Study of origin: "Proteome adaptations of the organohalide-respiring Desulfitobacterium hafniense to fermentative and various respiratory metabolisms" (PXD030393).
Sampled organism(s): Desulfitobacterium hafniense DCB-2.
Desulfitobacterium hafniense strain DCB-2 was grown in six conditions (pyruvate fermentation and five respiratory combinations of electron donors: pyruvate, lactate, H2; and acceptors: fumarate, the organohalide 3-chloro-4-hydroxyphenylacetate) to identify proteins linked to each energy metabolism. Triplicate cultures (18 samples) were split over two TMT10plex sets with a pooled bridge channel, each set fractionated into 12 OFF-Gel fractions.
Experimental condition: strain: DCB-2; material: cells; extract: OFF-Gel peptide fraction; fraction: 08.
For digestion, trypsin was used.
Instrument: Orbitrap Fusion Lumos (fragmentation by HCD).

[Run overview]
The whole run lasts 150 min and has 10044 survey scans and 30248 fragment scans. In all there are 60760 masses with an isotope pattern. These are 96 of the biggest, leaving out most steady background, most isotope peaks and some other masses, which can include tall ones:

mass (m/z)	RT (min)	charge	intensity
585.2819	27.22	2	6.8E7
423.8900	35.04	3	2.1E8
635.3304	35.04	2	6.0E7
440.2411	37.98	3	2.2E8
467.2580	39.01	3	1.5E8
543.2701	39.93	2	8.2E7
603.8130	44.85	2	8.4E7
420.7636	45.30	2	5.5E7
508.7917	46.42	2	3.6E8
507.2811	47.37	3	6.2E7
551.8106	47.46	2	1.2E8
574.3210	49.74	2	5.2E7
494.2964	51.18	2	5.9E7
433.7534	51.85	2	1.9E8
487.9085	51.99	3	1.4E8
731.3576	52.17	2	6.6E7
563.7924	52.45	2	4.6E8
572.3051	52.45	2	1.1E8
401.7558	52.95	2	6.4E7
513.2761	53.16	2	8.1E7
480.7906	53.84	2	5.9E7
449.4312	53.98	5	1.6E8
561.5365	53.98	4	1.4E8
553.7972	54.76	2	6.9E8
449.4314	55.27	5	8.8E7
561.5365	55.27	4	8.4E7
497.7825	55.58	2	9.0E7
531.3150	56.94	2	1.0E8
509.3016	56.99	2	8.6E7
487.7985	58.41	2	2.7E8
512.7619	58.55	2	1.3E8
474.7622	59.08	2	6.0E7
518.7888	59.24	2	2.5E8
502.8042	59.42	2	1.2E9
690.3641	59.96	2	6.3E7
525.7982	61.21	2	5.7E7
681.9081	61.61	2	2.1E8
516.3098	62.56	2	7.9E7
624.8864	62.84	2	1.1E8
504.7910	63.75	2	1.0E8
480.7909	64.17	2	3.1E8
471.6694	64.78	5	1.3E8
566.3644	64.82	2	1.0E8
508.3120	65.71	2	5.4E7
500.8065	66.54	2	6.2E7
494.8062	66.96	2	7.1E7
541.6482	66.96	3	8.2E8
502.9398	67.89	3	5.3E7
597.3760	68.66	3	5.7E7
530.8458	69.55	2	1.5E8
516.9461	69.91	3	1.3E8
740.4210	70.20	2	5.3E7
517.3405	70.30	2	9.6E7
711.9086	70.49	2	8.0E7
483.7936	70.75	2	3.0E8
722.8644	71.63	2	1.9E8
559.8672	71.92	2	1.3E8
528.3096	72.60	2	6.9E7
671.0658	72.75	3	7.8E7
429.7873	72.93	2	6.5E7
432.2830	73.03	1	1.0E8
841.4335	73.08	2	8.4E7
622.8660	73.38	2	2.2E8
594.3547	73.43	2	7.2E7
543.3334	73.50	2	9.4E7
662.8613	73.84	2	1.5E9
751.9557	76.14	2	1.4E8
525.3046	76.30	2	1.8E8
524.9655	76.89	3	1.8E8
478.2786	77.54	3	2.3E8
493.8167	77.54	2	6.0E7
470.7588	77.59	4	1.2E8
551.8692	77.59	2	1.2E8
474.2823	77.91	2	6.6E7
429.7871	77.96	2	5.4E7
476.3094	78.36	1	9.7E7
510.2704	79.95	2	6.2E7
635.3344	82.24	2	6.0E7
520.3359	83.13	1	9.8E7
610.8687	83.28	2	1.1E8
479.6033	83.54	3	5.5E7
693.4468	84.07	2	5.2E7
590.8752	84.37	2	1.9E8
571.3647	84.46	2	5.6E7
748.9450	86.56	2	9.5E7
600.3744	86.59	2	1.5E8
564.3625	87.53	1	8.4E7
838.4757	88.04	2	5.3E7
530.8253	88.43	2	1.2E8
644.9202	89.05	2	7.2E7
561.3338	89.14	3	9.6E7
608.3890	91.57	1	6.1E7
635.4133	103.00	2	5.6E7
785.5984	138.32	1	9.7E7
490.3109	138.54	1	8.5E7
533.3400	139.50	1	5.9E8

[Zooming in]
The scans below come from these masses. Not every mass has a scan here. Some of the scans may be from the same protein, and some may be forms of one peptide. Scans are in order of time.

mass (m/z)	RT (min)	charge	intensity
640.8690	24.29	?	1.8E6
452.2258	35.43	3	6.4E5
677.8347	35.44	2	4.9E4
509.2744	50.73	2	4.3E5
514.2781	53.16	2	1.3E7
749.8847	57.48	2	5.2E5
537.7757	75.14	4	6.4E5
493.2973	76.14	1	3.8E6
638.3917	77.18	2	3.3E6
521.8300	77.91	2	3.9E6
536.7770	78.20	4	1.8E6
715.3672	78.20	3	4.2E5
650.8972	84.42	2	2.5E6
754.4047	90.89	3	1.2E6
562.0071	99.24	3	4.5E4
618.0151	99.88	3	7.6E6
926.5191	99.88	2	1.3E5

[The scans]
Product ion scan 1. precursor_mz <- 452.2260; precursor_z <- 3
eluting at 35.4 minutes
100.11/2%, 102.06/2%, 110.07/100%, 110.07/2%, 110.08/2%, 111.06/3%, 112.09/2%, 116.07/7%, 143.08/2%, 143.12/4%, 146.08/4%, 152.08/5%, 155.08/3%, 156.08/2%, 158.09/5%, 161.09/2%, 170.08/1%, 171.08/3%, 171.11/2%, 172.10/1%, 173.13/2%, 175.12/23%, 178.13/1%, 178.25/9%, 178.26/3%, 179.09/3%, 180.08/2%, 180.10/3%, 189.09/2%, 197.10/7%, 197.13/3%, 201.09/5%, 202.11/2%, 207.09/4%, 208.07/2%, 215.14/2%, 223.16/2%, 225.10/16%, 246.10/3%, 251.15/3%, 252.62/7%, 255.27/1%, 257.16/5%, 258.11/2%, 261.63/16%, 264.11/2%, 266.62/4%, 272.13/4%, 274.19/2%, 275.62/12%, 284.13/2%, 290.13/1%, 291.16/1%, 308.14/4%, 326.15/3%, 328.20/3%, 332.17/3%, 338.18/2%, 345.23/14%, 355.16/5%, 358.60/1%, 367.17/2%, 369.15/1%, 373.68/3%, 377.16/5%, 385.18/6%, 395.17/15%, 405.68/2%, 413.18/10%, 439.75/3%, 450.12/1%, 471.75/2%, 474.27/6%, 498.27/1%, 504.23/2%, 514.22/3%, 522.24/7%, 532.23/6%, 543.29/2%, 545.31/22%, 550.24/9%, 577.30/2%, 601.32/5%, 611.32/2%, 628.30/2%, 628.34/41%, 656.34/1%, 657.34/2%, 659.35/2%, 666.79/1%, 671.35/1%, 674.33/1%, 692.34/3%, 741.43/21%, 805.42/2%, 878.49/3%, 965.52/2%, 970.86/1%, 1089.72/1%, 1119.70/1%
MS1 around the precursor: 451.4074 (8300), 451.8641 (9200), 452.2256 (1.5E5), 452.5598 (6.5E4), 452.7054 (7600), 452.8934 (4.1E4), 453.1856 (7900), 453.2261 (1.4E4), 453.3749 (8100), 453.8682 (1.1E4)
Leading candidate: HSTSHLM(+15.99)AEAVR [very high]
From: Threonine--tRNA ligase (thrS, B8FZH0)
Assigned peaks: imm(E) at 102.06, imm(H) at 110.07, imm(R-NH3) at 112.09, int. AV-CO at 143.12, y1-NH3 at 158.09, int. ST-CO at 161.09, int. ST-H2O at 171.08, int. AV at 171.11, y1 at 175.12, int. ST at 189.09, a2 at 197.10, int. AE at 201.09, int. HL-CO at 223.16, b2 at 225.10, int. HL at 251.15, y2-NH3 at 257.16, b5-H2O^2 at 266.62, int. AEA at 272.13, y2 at 274.19, b5^2 at 275.62, b3-H2O at 308.14, b3 at 326.15, y3-NH3 at 328.20, b6^2 at 332.17, int. SHL at 338.18, y3 at 345.23, a4 at 385.18, b4-H2O at 395.17, b7^2 at 405.68, b4 at 413.18, y8-CH4SO^2 at 439.75, y8^2 at 471.75, y4 at 474.27, a5 at 522.24, b5-H2O at 532.23, y5 at 545.31, b5 at 550.24, y6-CH4SO at 628.34, y6-H2O at 674.33, y6 at 692.34, y7-CH4SO at 741.43, y7 at 805.42, y8-CH4SO at 878.49, y9-CH4SO at 965.52

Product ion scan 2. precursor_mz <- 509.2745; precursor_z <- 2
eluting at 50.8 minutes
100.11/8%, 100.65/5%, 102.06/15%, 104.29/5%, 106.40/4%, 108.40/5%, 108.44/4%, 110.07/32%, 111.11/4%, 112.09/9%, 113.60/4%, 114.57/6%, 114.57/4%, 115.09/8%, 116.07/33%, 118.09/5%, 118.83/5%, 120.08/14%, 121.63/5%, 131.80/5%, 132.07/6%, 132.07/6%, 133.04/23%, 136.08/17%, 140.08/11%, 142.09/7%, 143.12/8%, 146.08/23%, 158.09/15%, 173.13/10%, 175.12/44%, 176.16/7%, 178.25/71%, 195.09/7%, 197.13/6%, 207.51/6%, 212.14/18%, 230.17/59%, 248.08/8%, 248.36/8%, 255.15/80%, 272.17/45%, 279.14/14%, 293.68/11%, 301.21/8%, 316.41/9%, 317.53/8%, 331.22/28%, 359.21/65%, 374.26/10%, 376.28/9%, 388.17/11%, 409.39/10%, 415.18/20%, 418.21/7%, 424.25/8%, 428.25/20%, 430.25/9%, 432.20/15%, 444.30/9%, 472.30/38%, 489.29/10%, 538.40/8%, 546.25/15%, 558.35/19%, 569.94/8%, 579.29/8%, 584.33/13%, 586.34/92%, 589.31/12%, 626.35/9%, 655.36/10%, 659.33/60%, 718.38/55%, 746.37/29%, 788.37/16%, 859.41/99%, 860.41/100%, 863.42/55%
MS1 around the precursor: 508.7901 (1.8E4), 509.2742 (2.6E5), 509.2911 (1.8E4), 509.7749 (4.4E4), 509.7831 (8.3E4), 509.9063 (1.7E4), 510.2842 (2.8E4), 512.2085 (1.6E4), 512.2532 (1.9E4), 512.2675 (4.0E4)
Leading candidate: (+229.16)-TTGPC(+57.02)PR [low]
From: Uncharacterized protein (Dhaf_0683, B8FVW1), if the peptide is right
Assigned peaks: imm(R-NH3) at 112.09, imm(C(cam)) at 133.04, y1-NH3 at 158.09, y1 at 175.12, tag ion at 230.17, y2-NH3 at 255.15, y2 at 272.17, b1 at 331.22, y3-NH3 at 415.18, y3 at 432.20, b3 at 489.29, a4 at 558.35, b4 at 586.34, a5 at 718.38, b5 at 746.37

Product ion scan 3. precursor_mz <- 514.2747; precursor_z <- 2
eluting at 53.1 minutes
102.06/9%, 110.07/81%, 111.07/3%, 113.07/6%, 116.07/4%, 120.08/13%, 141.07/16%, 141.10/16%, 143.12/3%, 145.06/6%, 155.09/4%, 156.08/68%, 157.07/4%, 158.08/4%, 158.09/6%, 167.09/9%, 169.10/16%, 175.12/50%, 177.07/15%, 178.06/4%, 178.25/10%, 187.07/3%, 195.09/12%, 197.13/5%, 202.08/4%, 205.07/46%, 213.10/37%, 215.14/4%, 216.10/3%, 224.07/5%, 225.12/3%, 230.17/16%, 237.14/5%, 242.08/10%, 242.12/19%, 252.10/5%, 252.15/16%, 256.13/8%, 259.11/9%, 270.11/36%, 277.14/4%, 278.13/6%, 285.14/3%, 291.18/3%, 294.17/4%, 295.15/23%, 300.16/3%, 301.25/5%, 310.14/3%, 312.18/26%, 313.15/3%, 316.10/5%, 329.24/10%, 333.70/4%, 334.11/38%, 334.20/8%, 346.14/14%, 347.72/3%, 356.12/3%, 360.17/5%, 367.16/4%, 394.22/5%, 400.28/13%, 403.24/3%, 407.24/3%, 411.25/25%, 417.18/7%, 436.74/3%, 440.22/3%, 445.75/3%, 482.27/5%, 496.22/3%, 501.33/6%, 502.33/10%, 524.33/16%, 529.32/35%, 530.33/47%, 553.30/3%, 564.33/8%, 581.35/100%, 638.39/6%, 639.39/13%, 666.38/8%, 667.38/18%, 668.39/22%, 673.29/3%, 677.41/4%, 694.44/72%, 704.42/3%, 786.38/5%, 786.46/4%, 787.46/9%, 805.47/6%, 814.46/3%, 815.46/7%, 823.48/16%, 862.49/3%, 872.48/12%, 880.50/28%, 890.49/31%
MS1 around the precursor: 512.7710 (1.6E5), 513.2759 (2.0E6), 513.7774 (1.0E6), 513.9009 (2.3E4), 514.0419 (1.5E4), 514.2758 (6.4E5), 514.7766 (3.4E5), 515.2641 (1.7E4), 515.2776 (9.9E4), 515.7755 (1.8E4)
Leading candidate: M(+15.99)GELGLVHR [very high]
From: Threonine--tRNA ligase (thrS, B8FZH0)
Assigned peaks: imm(E) at 102.06, imm(H) at 110.07, b2-CH4SO at 141.07, y1-NH3 at 158.09, y1 at 175.12, a2 at 177.07, int. GE at 187.07, b2 at 205.07, int. VH at 237.14, b3-CH4SO at 270.11, y5^2 at 291.18, y2-H2O at 294.17, y2-NH3 at 295.15, int. GEL at 300.16, y2 at 312.18, b3-H2O at 316.10, b3 at 334.11, y6^2 at 347.72, y3-NH3 at 394.22, y7-H2O^2 at 403.24, int. GLVH at 407.24, y3 at 411.25, b5-CH4SO at 440.22, p-CH4SO^2 at 482.27, y4 at 524.33, b6-CH4SO at 553.30, y5-NH3 at 564.33, y5 at 581.35, y6-NH3 at 677.41, y6 at 694.44, y7-H2O at 805.47, y7 at 823.48, y8-H2O at 862.49, y8 at 880.50

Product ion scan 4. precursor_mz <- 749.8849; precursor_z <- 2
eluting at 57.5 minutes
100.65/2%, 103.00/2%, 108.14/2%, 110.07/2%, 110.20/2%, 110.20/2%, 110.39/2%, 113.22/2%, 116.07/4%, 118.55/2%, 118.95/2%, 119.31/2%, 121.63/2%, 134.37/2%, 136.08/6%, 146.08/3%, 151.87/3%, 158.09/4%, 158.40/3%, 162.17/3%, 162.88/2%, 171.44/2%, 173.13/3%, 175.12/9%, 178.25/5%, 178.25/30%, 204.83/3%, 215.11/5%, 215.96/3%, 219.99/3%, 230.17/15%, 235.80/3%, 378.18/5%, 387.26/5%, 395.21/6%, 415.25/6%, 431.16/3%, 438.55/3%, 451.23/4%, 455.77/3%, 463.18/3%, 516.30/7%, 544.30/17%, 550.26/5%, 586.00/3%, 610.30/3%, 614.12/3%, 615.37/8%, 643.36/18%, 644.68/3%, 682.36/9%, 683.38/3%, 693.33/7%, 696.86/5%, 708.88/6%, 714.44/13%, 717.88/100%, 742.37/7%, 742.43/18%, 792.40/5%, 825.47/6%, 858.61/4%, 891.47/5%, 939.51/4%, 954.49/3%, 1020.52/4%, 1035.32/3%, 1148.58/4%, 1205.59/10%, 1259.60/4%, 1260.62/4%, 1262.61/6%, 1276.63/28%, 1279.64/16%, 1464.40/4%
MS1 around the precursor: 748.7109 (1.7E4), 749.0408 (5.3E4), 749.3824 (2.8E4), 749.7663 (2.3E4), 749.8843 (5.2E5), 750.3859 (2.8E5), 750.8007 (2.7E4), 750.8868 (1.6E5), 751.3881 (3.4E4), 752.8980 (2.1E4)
Leading candidate: (+229.16)-GQEVVM(+15.99)NTYGR [very high]
From: Acetylornithine aminotransferase (argD, B8FWV0)
Assigned peaks: imm(Y) at 136.08, y1-NH3 at 158.09, y1 at 175.12, y2-NH3 at 215.11, tag ion at 230.17, y3-NH3 at 378.18, a2 at 387.26, y3 at 395.21, b2 at 415.25, a3 at 516.30, b3 at 544.30, y5 at 610.30, a4 at 615.37, b4 at 643.36, y6-CH4SO at 693.33, a5 at 714.44, p-CH4SO^2 at 717.88, b5 at 742.43, y7-CH4SO at 792.40, b6-CH4SO at 825.47, y8-CH4SO at 891.47, b7-CH4SO at 939.51, y9-CH4SO at 1020.52, y10-CH4SO at 1148.58

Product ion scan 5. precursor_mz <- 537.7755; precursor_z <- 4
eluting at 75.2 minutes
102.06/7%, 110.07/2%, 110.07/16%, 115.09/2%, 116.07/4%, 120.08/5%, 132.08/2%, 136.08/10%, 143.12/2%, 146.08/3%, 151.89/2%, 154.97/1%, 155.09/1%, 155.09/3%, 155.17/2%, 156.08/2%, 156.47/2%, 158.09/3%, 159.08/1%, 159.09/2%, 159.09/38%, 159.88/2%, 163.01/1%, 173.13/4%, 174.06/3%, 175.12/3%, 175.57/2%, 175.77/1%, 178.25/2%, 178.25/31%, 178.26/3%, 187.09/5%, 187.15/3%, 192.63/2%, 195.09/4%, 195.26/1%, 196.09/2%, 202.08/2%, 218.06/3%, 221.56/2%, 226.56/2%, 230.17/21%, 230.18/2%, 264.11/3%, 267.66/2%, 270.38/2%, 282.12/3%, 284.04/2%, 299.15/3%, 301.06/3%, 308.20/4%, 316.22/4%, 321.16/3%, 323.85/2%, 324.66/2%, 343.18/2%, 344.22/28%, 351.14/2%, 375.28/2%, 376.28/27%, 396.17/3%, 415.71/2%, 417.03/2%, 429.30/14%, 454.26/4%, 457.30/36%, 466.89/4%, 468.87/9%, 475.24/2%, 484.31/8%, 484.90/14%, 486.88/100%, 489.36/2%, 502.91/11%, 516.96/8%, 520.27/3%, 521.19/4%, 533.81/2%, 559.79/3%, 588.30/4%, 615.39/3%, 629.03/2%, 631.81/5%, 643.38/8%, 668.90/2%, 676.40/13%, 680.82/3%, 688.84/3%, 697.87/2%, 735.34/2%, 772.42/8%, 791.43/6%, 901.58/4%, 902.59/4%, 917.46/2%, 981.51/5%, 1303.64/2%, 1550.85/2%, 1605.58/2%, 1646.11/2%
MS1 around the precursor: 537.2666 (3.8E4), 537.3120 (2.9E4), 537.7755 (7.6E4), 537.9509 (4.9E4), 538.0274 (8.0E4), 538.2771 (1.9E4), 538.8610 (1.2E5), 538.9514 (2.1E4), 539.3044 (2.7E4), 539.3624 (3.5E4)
Leading candidate: (+229.16)-NLWENSGHW(+3.99)DHYK(+229.16) [high]
From: Threonine--tRNA ligase (thrS, B8FZH0)
Assigned peaks: imm(E) at 102.06, imm(H) at 110.07, imm(Y) at 136.08, imm(W) at 159.09, tag ion at 230.17, int. SGH-H2O at 264.11, int. SGH at 282.12, a1 at 316.22, b1 at 344.22, y1 at 376.28, int. NSGH at 396.17, a2 at 429.30, b2 at 457.30, y6^2 at 559.79, y7^2 at 588.30, a3 at 615.39, y8^2 at 631.81, b3 at 643.38, y3 at 676.40, y9^2 at 688.84, b4 at 772.42, y4 at 791.43, y5 at 981.51

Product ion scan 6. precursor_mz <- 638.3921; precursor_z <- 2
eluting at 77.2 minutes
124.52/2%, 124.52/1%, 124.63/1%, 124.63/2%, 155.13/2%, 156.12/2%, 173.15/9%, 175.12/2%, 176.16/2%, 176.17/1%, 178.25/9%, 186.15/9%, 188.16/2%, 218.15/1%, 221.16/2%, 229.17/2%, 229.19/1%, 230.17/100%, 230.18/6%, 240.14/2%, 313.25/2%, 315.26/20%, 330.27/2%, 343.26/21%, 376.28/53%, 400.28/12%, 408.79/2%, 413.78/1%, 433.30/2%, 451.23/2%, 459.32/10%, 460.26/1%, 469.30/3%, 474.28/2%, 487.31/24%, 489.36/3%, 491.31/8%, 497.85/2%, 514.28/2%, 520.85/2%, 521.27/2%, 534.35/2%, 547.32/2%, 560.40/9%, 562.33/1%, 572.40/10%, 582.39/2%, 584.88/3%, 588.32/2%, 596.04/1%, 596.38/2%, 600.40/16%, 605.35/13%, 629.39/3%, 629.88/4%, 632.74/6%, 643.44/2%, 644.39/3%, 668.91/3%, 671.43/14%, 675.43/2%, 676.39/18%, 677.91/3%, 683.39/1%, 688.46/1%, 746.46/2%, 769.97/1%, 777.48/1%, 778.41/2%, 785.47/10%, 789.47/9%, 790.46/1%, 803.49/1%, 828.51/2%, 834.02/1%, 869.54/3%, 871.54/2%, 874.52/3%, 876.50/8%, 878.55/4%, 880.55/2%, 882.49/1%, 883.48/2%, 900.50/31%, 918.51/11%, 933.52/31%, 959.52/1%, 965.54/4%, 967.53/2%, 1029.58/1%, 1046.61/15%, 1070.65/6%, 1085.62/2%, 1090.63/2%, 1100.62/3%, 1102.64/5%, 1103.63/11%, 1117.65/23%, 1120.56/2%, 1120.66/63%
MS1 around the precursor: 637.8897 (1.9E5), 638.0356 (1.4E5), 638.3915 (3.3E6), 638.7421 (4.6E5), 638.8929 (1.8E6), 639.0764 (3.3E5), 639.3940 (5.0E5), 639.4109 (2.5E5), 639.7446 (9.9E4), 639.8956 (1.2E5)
Leading candidate: (+229.16)-LGSLANDK(+229.16) [very high]
From: CO dehydrogenase/acetyl-CoA synthase delta subunit, TIM barrel (Dhaf_2793, B8FX98)
Assigned peaks: tag ion at 230.17, a1 at 315.26, b1 at 343.26, y1 at 376.28, b2 at 400.28, a3 at 459.32, b3-H2O at 469.30, y2-NH3 at 474.28, b3 at 487.31, y2 at 491.31, a4 at 572.40, b4-H2O at 582.39, y3-NH3 at 588.32, b4 at 600.40, y3 at 605.35, p-H2O^2 at 629.39, p-NH3^2 at 629.88, a5 at 643.44, b5 at 671.43, y4 at 676.39, b6 at 785.47, y5 at 789.47, y6 at 876.50, b7-H2O at 882.49, b7-NH3 at 883.48, b7 at 900.50, y7 at 933.52

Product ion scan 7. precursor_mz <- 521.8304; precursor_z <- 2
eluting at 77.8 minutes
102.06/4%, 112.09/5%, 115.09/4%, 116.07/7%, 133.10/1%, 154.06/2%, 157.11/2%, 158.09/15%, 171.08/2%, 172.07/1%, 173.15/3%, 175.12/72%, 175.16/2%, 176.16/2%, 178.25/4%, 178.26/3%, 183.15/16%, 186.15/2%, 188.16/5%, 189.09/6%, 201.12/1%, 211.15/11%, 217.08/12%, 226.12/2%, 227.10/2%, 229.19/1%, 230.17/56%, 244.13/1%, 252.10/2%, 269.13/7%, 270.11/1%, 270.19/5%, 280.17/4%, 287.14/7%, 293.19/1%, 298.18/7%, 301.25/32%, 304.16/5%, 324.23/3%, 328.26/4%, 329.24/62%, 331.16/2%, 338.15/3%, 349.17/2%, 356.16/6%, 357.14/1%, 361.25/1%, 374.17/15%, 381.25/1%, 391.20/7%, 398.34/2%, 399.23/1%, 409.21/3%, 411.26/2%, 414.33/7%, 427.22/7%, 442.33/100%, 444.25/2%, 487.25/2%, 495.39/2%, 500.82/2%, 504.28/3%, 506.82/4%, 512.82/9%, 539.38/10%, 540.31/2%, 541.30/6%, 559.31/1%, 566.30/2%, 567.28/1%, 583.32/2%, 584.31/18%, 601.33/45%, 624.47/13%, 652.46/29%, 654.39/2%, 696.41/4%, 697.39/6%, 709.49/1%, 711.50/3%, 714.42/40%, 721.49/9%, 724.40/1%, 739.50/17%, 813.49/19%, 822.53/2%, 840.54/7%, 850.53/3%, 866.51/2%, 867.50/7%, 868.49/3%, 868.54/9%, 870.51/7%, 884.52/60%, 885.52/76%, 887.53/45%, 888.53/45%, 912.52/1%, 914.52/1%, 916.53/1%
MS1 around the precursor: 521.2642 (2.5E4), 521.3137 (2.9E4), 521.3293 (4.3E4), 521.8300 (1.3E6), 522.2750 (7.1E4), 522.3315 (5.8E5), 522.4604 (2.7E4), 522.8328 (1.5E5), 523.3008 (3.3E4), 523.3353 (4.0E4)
Leading candidate: (+229.16)-VLPISER [very high]
From: Threonine--tRNA ligase (thrS, B8FZH0)
Assigned peaks: imm(E) at 102.06, imm(R-NH3) at 112.09, y1-H2O at 157.11, y1-NH3 at 158.09, y1 at 175.12, int. LP-CO at 183.15, int. SE-CO at 189.09, int. IS at 201.12, int. LP at 211.15, int. SE at 217.08, tag ion at 230.17, y4-NH3^2 at 244.13, int. PIS-H2O at 280.17, y2-NH3 at 287.14, int. PIS at 298.18, a1 at 301.25, y2 at 304.16, int. LPI at 324.23, b1 at 329.24, y3-NH3 at 374.17, y3 at 391.20, int. LPIS at 411.26, a2 at 414.33, int. PISE at 427.22, b2 at 442.33, y4-NH3 at 487.25, y4 at 504.28, p-H2O^2 at 512.82, b3 at 539.38, y5-H2O at 583.32, y5-NH3 at 584.31, y5 at 601.33, a4 at 624.47, b4 at 652.46, y6-H2O at 696.41, y6-NH3 at 697.39, a5 at 711.50, y6 at 714.42, b5-H2O at 721.49, b5 at 739.50, a6 at 840.54, b6-H2O at 850.53, b6 at 868.54

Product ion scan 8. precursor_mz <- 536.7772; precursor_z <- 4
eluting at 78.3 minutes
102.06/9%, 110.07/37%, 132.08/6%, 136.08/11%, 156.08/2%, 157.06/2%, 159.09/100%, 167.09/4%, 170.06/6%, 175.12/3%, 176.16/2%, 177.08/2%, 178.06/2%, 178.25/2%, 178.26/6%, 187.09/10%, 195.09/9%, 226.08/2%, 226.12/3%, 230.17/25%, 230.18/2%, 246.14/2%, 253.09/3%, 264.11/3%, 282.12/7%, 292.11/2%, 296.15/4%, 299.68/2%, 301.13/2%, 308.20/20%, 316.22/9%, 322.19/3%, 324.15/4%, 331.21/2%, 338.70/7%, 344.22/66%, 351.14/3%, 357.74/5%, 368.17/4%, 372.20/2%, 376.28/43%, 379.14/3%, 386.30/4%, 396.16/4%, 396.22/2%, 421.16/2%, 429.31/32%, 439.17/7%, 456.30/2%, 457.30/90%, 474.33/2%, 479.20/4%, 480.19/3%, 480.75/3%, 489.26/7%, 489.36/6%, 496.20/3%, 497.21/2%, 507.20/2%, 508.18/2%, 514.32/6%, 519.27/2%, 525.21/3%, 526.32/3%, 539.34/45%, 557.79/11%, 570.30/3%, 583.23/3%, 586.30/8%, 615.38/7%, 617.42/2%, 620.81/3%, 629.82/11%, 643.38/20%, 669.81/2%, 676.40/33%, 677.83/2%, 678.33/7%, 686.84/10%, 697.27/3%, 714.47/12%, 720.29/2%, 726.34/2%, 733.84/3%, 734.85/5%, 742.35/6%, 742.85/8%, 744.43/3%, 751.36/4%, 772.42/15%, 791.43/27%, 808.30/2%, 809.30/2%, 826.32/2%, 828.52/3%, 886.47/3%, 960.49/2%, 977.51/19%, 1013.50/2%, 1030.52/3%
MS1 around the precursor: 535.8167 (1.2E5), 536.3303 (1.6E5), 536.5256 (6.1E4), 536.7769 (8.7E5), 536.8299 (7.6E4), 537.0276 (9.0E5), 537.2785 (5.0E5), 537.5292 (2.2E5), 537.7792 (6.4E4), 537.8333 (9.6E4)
Compared with scan 5, the neutral mass is about 3.99 Da lighter. Shared peaks include that scan's b1, b2, b3, b4, y1, y3 and y4. Shifted by that mass, divided by the ion's charge: scan 5's y5 to 977.51, y6^2 to 557.79, y7^2 to 586.30, y8^2 to 629.82, y9^2 to 686.84.
Leading candidate: (+229.16)-NLWENSGHWDHYK(+229.16) [very high]
From: Threonine--tRNA ligase (thrS, B8FZH0)
Assigned peaks: imm(E) at 102.06, imm(H) at 110.07, imm(Y) at 136.08, imm(W) at 159.09, int. GH-CO at 167.09, int. GH at 195.09, tag ion at 230.17, int. DH at 253.09, int. SGH-H2O at 264.11, int. SGH at 282.12, int. HW-CO at 296.15, int. HY at 301.13, a1 at 316.22, int. HW at 324.15, y3^2 at 338.70, b1 at 344.22, y6^3 at 372.20, y1 at 376.28, int. NSGH at 396.16, y4^2 at 396.22, a2 at 429.31, int. HWD at 439.17, b2 at 457.30, y5-NH3^2 at 480.75, y5^2 at 489.26, int. GHWD at 496.20, y2 at 539.34, y6^2 at 557.79, y7^2 at 586.30, a3 at 615.38, y8-H2O^2 at 620.81, y8^2 at 629.82, b3 at 643.38, y3 at 676.40, y9-H2O^2 at 677.83, y9-NH3^2 at 678.33, y9^2 at 686.84, b10-NH3^2 at 726.34, b10^2 at 734.85, y10-H2O^2 at 742.35, y10-NH3^2 at 742.85, a4 at 744.43, y10^2 at 751.36, b4 at 772.42, y4 at 791.43, b5 at 886.47, y5-NH3 at 960.49, y5 at 977.51, b7-NH3 at 1013.50, b7 at 1030.52

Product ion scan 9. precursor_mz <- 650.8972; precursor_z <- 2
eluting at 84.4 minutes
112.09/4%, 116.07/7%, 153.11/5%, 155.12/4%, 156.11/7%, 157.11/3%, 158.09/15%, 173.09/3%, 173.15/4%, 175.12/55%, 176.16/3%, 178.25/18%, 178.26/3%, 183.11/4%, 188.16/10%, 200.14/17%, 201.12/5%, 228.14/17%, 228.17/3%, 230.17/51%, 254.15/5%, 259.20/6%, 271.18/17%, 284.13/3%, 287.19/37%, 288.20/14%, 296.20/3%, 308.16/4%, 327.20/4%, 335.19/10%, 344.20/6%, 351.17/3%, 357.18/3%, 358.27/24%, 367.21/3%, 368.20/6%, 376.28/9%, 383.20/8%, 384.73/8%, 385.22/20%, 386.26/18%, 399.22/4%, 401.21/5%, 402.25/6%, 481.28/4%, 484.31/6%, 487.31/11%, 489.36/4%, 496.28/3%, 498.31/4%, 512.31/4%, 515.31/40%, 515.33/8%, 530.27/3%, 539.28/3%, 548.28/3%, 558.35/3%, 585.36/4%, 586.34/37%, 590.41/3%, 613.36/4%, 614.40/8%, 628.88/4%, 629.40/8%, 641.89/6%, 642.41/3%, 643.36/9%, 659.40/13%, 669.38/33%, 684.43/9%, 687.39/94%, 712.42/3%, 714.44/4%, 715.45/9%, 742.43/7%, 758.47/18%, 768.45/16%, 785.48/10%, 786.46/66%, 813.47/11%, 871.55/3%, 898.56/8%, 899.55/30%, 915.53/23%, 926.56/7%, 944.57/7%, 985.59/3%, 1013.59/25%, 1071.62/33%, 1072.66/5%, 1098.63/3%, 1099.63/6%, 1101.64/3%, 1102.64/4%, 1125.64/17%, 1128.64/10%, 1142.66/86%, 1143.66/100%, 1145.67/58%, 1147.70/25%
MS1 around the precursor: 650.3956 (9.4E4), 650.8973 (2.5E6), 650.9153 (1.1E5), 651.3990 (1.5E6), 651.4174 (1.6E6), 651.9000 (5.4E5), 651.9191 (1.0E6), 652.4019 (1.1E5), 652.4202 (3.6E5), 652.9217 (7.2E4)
Leading candidate: (+229.16)-GVEATVINLR [very high]
From: 1-deoxy-D-xylulose-5-phosphate synthase (dxs, B8FQ45)
Assigned peaks: imm(R-NH3) at 112.09, y1-H2O at 157.11, y1-NH3 at 158.09, int. AT at 173.09, y1 at 175.12, int. TV-H2O at 183.11, int. IN-CO at 200.14, int. TV at 201.12, int. IN at 228.14, tag ion at 230.17, a1 at 259.20, y2-NH3 at 271.18, b1 at 287.19, y2 at 288.20, int. VIN at 327.20, a2 at 358.27, y3-NH3 at 385.22, b2 at 386.26, int. VEAT at 401.21, y3 at 402.25, a3 at 487.31, y4-NH3 at 498.31, b3 at 515.31, y4 at 515.33, a4 at 558.35, b4 at 586.34, y5 at 614.40, p-H2O^2 at 641.89, a5 at 659.40, b5-H2O at 669.38, b5 at 687.39, y6 at 715.45, a6 at 758.47, b6-H2O at 768.45, b6 at 786.46, a7 at 871.55, b7 at 899.55, y8 at 915.53, a8 at 985.59, b8 at 1013.59

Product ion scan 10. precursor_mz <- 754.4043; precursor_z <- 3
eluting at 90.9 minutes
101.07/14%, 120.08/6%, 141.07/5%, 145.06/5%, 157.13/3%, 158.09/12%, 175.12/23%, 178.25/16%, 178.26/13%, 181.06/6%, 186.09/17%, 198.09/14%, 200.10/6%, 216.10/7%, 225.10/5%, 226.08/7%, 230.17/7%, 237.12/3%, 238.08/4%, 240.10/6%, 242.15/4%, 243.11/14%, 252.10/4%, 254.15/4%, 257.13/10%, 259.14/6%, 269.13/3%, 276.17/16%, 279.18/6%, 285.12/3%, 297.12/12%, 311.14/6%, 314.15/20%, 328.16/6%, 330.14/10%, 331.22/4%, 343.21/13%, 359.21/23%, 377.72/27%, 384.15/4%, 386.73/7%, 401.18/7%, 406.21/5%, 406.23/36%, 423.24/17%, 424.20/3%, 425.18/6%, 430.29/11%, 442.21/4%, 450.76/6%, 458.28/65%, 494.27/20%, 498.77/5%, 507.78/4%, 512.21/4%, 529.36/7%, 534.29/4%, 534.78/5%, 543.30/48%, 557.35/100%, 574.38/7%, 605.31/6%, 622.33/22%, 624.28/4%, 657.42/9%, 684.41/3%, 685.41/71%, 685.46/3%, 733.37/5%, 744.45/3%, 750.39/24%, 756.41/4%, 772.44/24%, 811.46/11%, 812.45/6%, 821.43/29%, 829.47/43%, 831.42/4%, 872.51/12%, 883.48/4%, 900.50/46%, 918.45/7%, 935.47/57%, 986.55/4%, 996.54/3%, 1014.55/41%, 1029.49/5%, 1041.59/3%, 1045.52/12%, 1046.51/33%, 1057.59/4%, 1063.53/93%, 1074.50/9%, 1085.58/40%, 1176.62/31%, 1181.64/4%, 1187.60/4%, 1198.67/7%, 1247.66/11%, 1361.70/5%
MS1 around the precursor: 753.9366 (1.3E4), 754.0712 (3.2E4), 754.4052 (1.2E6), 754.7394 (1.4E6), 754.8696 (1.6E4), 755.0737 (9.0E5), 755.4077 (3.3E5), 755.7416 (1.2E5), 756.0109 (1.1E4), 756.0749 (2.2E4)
Leading candidate: (+229.16)-EVVQSGANAIQNAQQAFTR [very high]
From: Methyl-accepting chemotaxis sensory transducer (Dhaf_4362, B8FVG5)
Assigned peaks: imm(Q) at 101.07, imm(F) at 120.08, int. SG at 145.06, y1-NH3 at 158.09, y1 at 175.12, int. AN at 186.09, int. QS-H2O at 198.09, int. AQ at 200.10, int. QS at 216.10, tag ion at 230.17, int. IQ at 242.15, int. QN at 243.11, int. QQ at 257.13, y2-NH3 at 259.14, y2 at 276.17, int. QNA at 314.15, int. AQQ at 328.16, int. SGAN at 330.14, a1 at 331.22, b1 at 359.21, y3-NH3 at 406.21, y3 at 423.24, a2 at 430.29, int. QNAQ at 442.21, b2 at 458.28, y4 at 494.27, a3 at 529.36, b3 at 557.35, y5-NH3 at 605.31, y5 at 622.33, a4 at 657.42, b4 at 685.41, y6-NH3 at 733.37, a5 at 744.45, y6 at 750.39, b5 at 772.44, b6-H2O at 811.46, b6-NH3 at 812.45, y7 at 821.43, b6 at 829.47, a7 at 872.51, b7-NH3 at 883.48, b7 at 900.50, y8-NH3 at 918.45, y8 at 935.47, a8 at 986.55, b8-H2O at 996.54, b8 at 1014.55, y9-H2O at 1045.52, y9-NH3 at 1046.51, a9 at 1057.59, y9 at 1063.53, b9 at 1085.58, y10 at 1176.62, b10-NH3 at 1181.64, b10 at 1198.67, y11 at 1247.66, y12 at 1361.70

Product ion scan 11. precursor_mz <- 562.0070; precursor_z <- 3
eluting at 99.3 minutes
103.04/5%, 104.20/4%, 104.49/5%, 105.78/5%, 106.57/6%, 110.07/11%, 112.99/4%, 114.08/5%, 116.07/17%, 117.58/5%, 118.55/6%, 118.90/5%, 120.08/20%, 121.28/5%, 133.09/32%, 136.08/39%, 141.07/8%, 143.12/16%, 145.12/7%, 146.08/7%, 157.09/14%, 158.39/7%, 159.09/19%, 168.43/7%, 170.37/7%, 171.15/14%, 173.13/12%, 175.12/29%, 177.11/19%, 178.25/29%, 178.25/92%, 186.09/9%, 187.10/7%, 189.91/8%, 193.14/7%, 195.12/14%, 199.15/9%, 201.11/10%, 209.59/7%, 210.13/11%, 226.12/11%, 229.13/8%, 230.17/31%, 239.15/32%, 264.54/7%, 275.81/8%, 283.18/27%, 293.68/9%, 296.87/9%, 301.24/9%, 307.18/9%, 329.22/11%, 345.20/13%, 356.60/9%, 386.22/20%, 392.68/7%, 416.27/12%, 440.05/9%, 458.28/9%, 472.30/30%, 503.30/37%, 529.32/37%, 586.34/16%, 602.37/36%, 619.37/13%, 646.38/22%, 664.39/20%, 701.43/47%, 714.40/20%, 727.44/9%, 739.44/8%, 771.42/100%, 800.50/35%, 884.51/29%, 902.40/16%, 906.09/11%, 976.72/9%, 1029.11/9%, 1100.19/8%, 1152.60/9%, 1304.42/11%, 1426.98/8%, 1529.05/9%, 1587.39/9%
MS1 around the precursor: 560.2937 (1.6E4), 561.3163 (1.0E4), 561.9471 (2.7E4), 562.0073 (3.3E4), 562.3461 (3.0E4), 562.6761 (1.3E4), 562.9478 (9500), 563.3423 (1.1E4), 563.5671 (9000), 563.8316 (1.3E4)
Leading candidate: (+229.16)-DIAGQGIVVVSGLAR [very high]
From: DNA protecting protein DprA (Dhaf_3718, B8FRH4)
Assigned peaks: y1 at 175.12, y2-NH3 at 229.13, tag ion at 230.17, b1 at 345.20, y4 at 416.27, b2 at 458.28, y5 at 503.30, b3 at 529.32, b4 at 586.34, y6 at 602.37, y7 at 701.43, b5 at 714.40, b6 at 771.42, y8 at 800.50, b7 at 884.51

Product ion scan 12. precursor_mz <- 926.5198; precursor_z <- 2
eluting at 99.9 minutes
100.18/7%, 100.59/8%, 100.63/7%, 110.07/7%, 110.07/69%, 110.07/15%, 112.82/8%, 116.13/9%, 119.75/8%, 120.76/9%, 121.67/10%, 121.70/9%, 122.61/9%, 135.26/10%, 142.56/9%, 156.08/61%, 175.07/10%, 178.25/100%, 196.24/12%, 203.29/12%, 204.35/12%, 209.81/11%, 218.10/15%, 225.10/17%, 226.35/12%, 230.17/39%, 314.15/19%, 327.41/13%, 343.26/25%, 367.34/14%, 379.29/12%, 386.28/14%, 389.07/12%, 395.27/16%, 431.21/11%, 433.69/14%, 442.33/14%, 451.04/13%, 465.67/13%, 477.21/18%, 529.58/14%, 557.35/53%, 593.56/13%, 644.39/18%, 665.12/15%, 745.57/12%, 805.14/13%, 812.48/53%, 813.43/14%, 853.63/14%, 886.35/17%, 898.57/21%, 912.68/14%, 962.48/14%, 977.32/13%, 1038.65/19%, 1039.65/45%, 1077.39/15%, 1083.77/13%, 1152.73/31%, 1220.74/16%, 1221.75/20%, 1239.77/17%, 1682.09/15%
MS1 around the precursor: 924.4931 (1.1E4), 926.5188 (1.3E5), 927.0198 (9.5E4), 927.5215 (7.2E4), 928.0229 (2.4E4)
Leading candidate: (+229.16)-LVDSPAIILSHYGTH [very high]
From: Chaperone protein HtpG (htpG, Q24VT7)
Assigned peaks: imm(H) at 110.07, y1 at 156.08, tag ion at 230.17, y3 at 314.15, b1 at 343.26, int. PAII at 395.27, b2 at 442.33, y4 at 477.21, b3 at 557.35, b4 at 644.39, b6 at 812.48, b8 at 1038.65, b10-H2O at 1220.74, b10-H2O M+1 at 1221.75

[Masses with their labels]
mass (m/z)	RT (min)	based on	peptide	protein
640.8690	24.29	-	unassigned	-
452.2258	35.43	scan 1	HSTSHLM(+15.99)AEAVR	thrS
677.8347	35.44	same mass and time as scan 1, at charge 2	HSTSHLM(+15.99)AEAVR	thrS
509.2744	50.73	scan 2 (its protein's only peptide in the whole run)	(+229.16)-TTGPC(+57.02)PR (only a guess)	Uncharacterized protein (B8FVW1), if the peptide is right (rests on one peptide)
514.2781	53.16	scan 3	M(+15.99)GELGLVHR	thrS
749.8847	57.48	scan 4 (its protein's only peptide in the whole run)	(+229.16)-GQEVVM(+15.99)NTYGR	argD (rests on one peptide)
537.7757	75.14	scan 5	(+229.16)-NLWENSGHW(+3.99)DHYK(+229.16)	thrS
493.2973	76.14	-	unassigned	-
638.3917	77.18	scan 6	(+229.16)-LGSLANDK(+229.16)	CO dehydrogenase/acetyl-CoA synthase delta subunit, TIM barrel (B8FX98)
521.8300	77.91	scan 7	(+229.16)-VLPISER	thrS
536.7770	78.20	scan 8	(+229.16)-NLWENSGHWDHYK(+229.16)	thrS
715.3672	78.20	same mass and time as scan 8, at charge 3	(+229.16)-NLWENSGHWDHYK(+229.16)	thrS
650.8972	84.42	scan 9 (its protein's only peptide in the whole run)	(+229.16)-GVEATVINLR	dxs (rests on one peptide)
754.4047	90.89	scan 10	(+229.16)-EVVQSGANAIQNAQQAFTR	Methyl-accepting chemotaxis sensory transducer (B8FVG5)
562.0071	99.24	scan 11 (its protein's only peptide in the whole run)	(+229.16)-DIAGQGIVVVSGLAR	DNA protecting protein DprA (B8FRH4) (rests on one peptide)
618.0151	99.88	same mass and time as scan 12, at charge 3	(+229.16)-LVDSPAIILSHYGTH	htpG
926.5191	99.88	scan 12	(+229.16)-LVDSPAIILSHYGTH	htpG

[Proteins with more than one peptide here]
- Scans 1, 3, 5, 7 and 8: 4 peptides of Threonine--tRNA ligase (thrS, B8FZH0). These scans cover residues 74-85, 302-314, 355-363 and 543-549 of its 639 residues.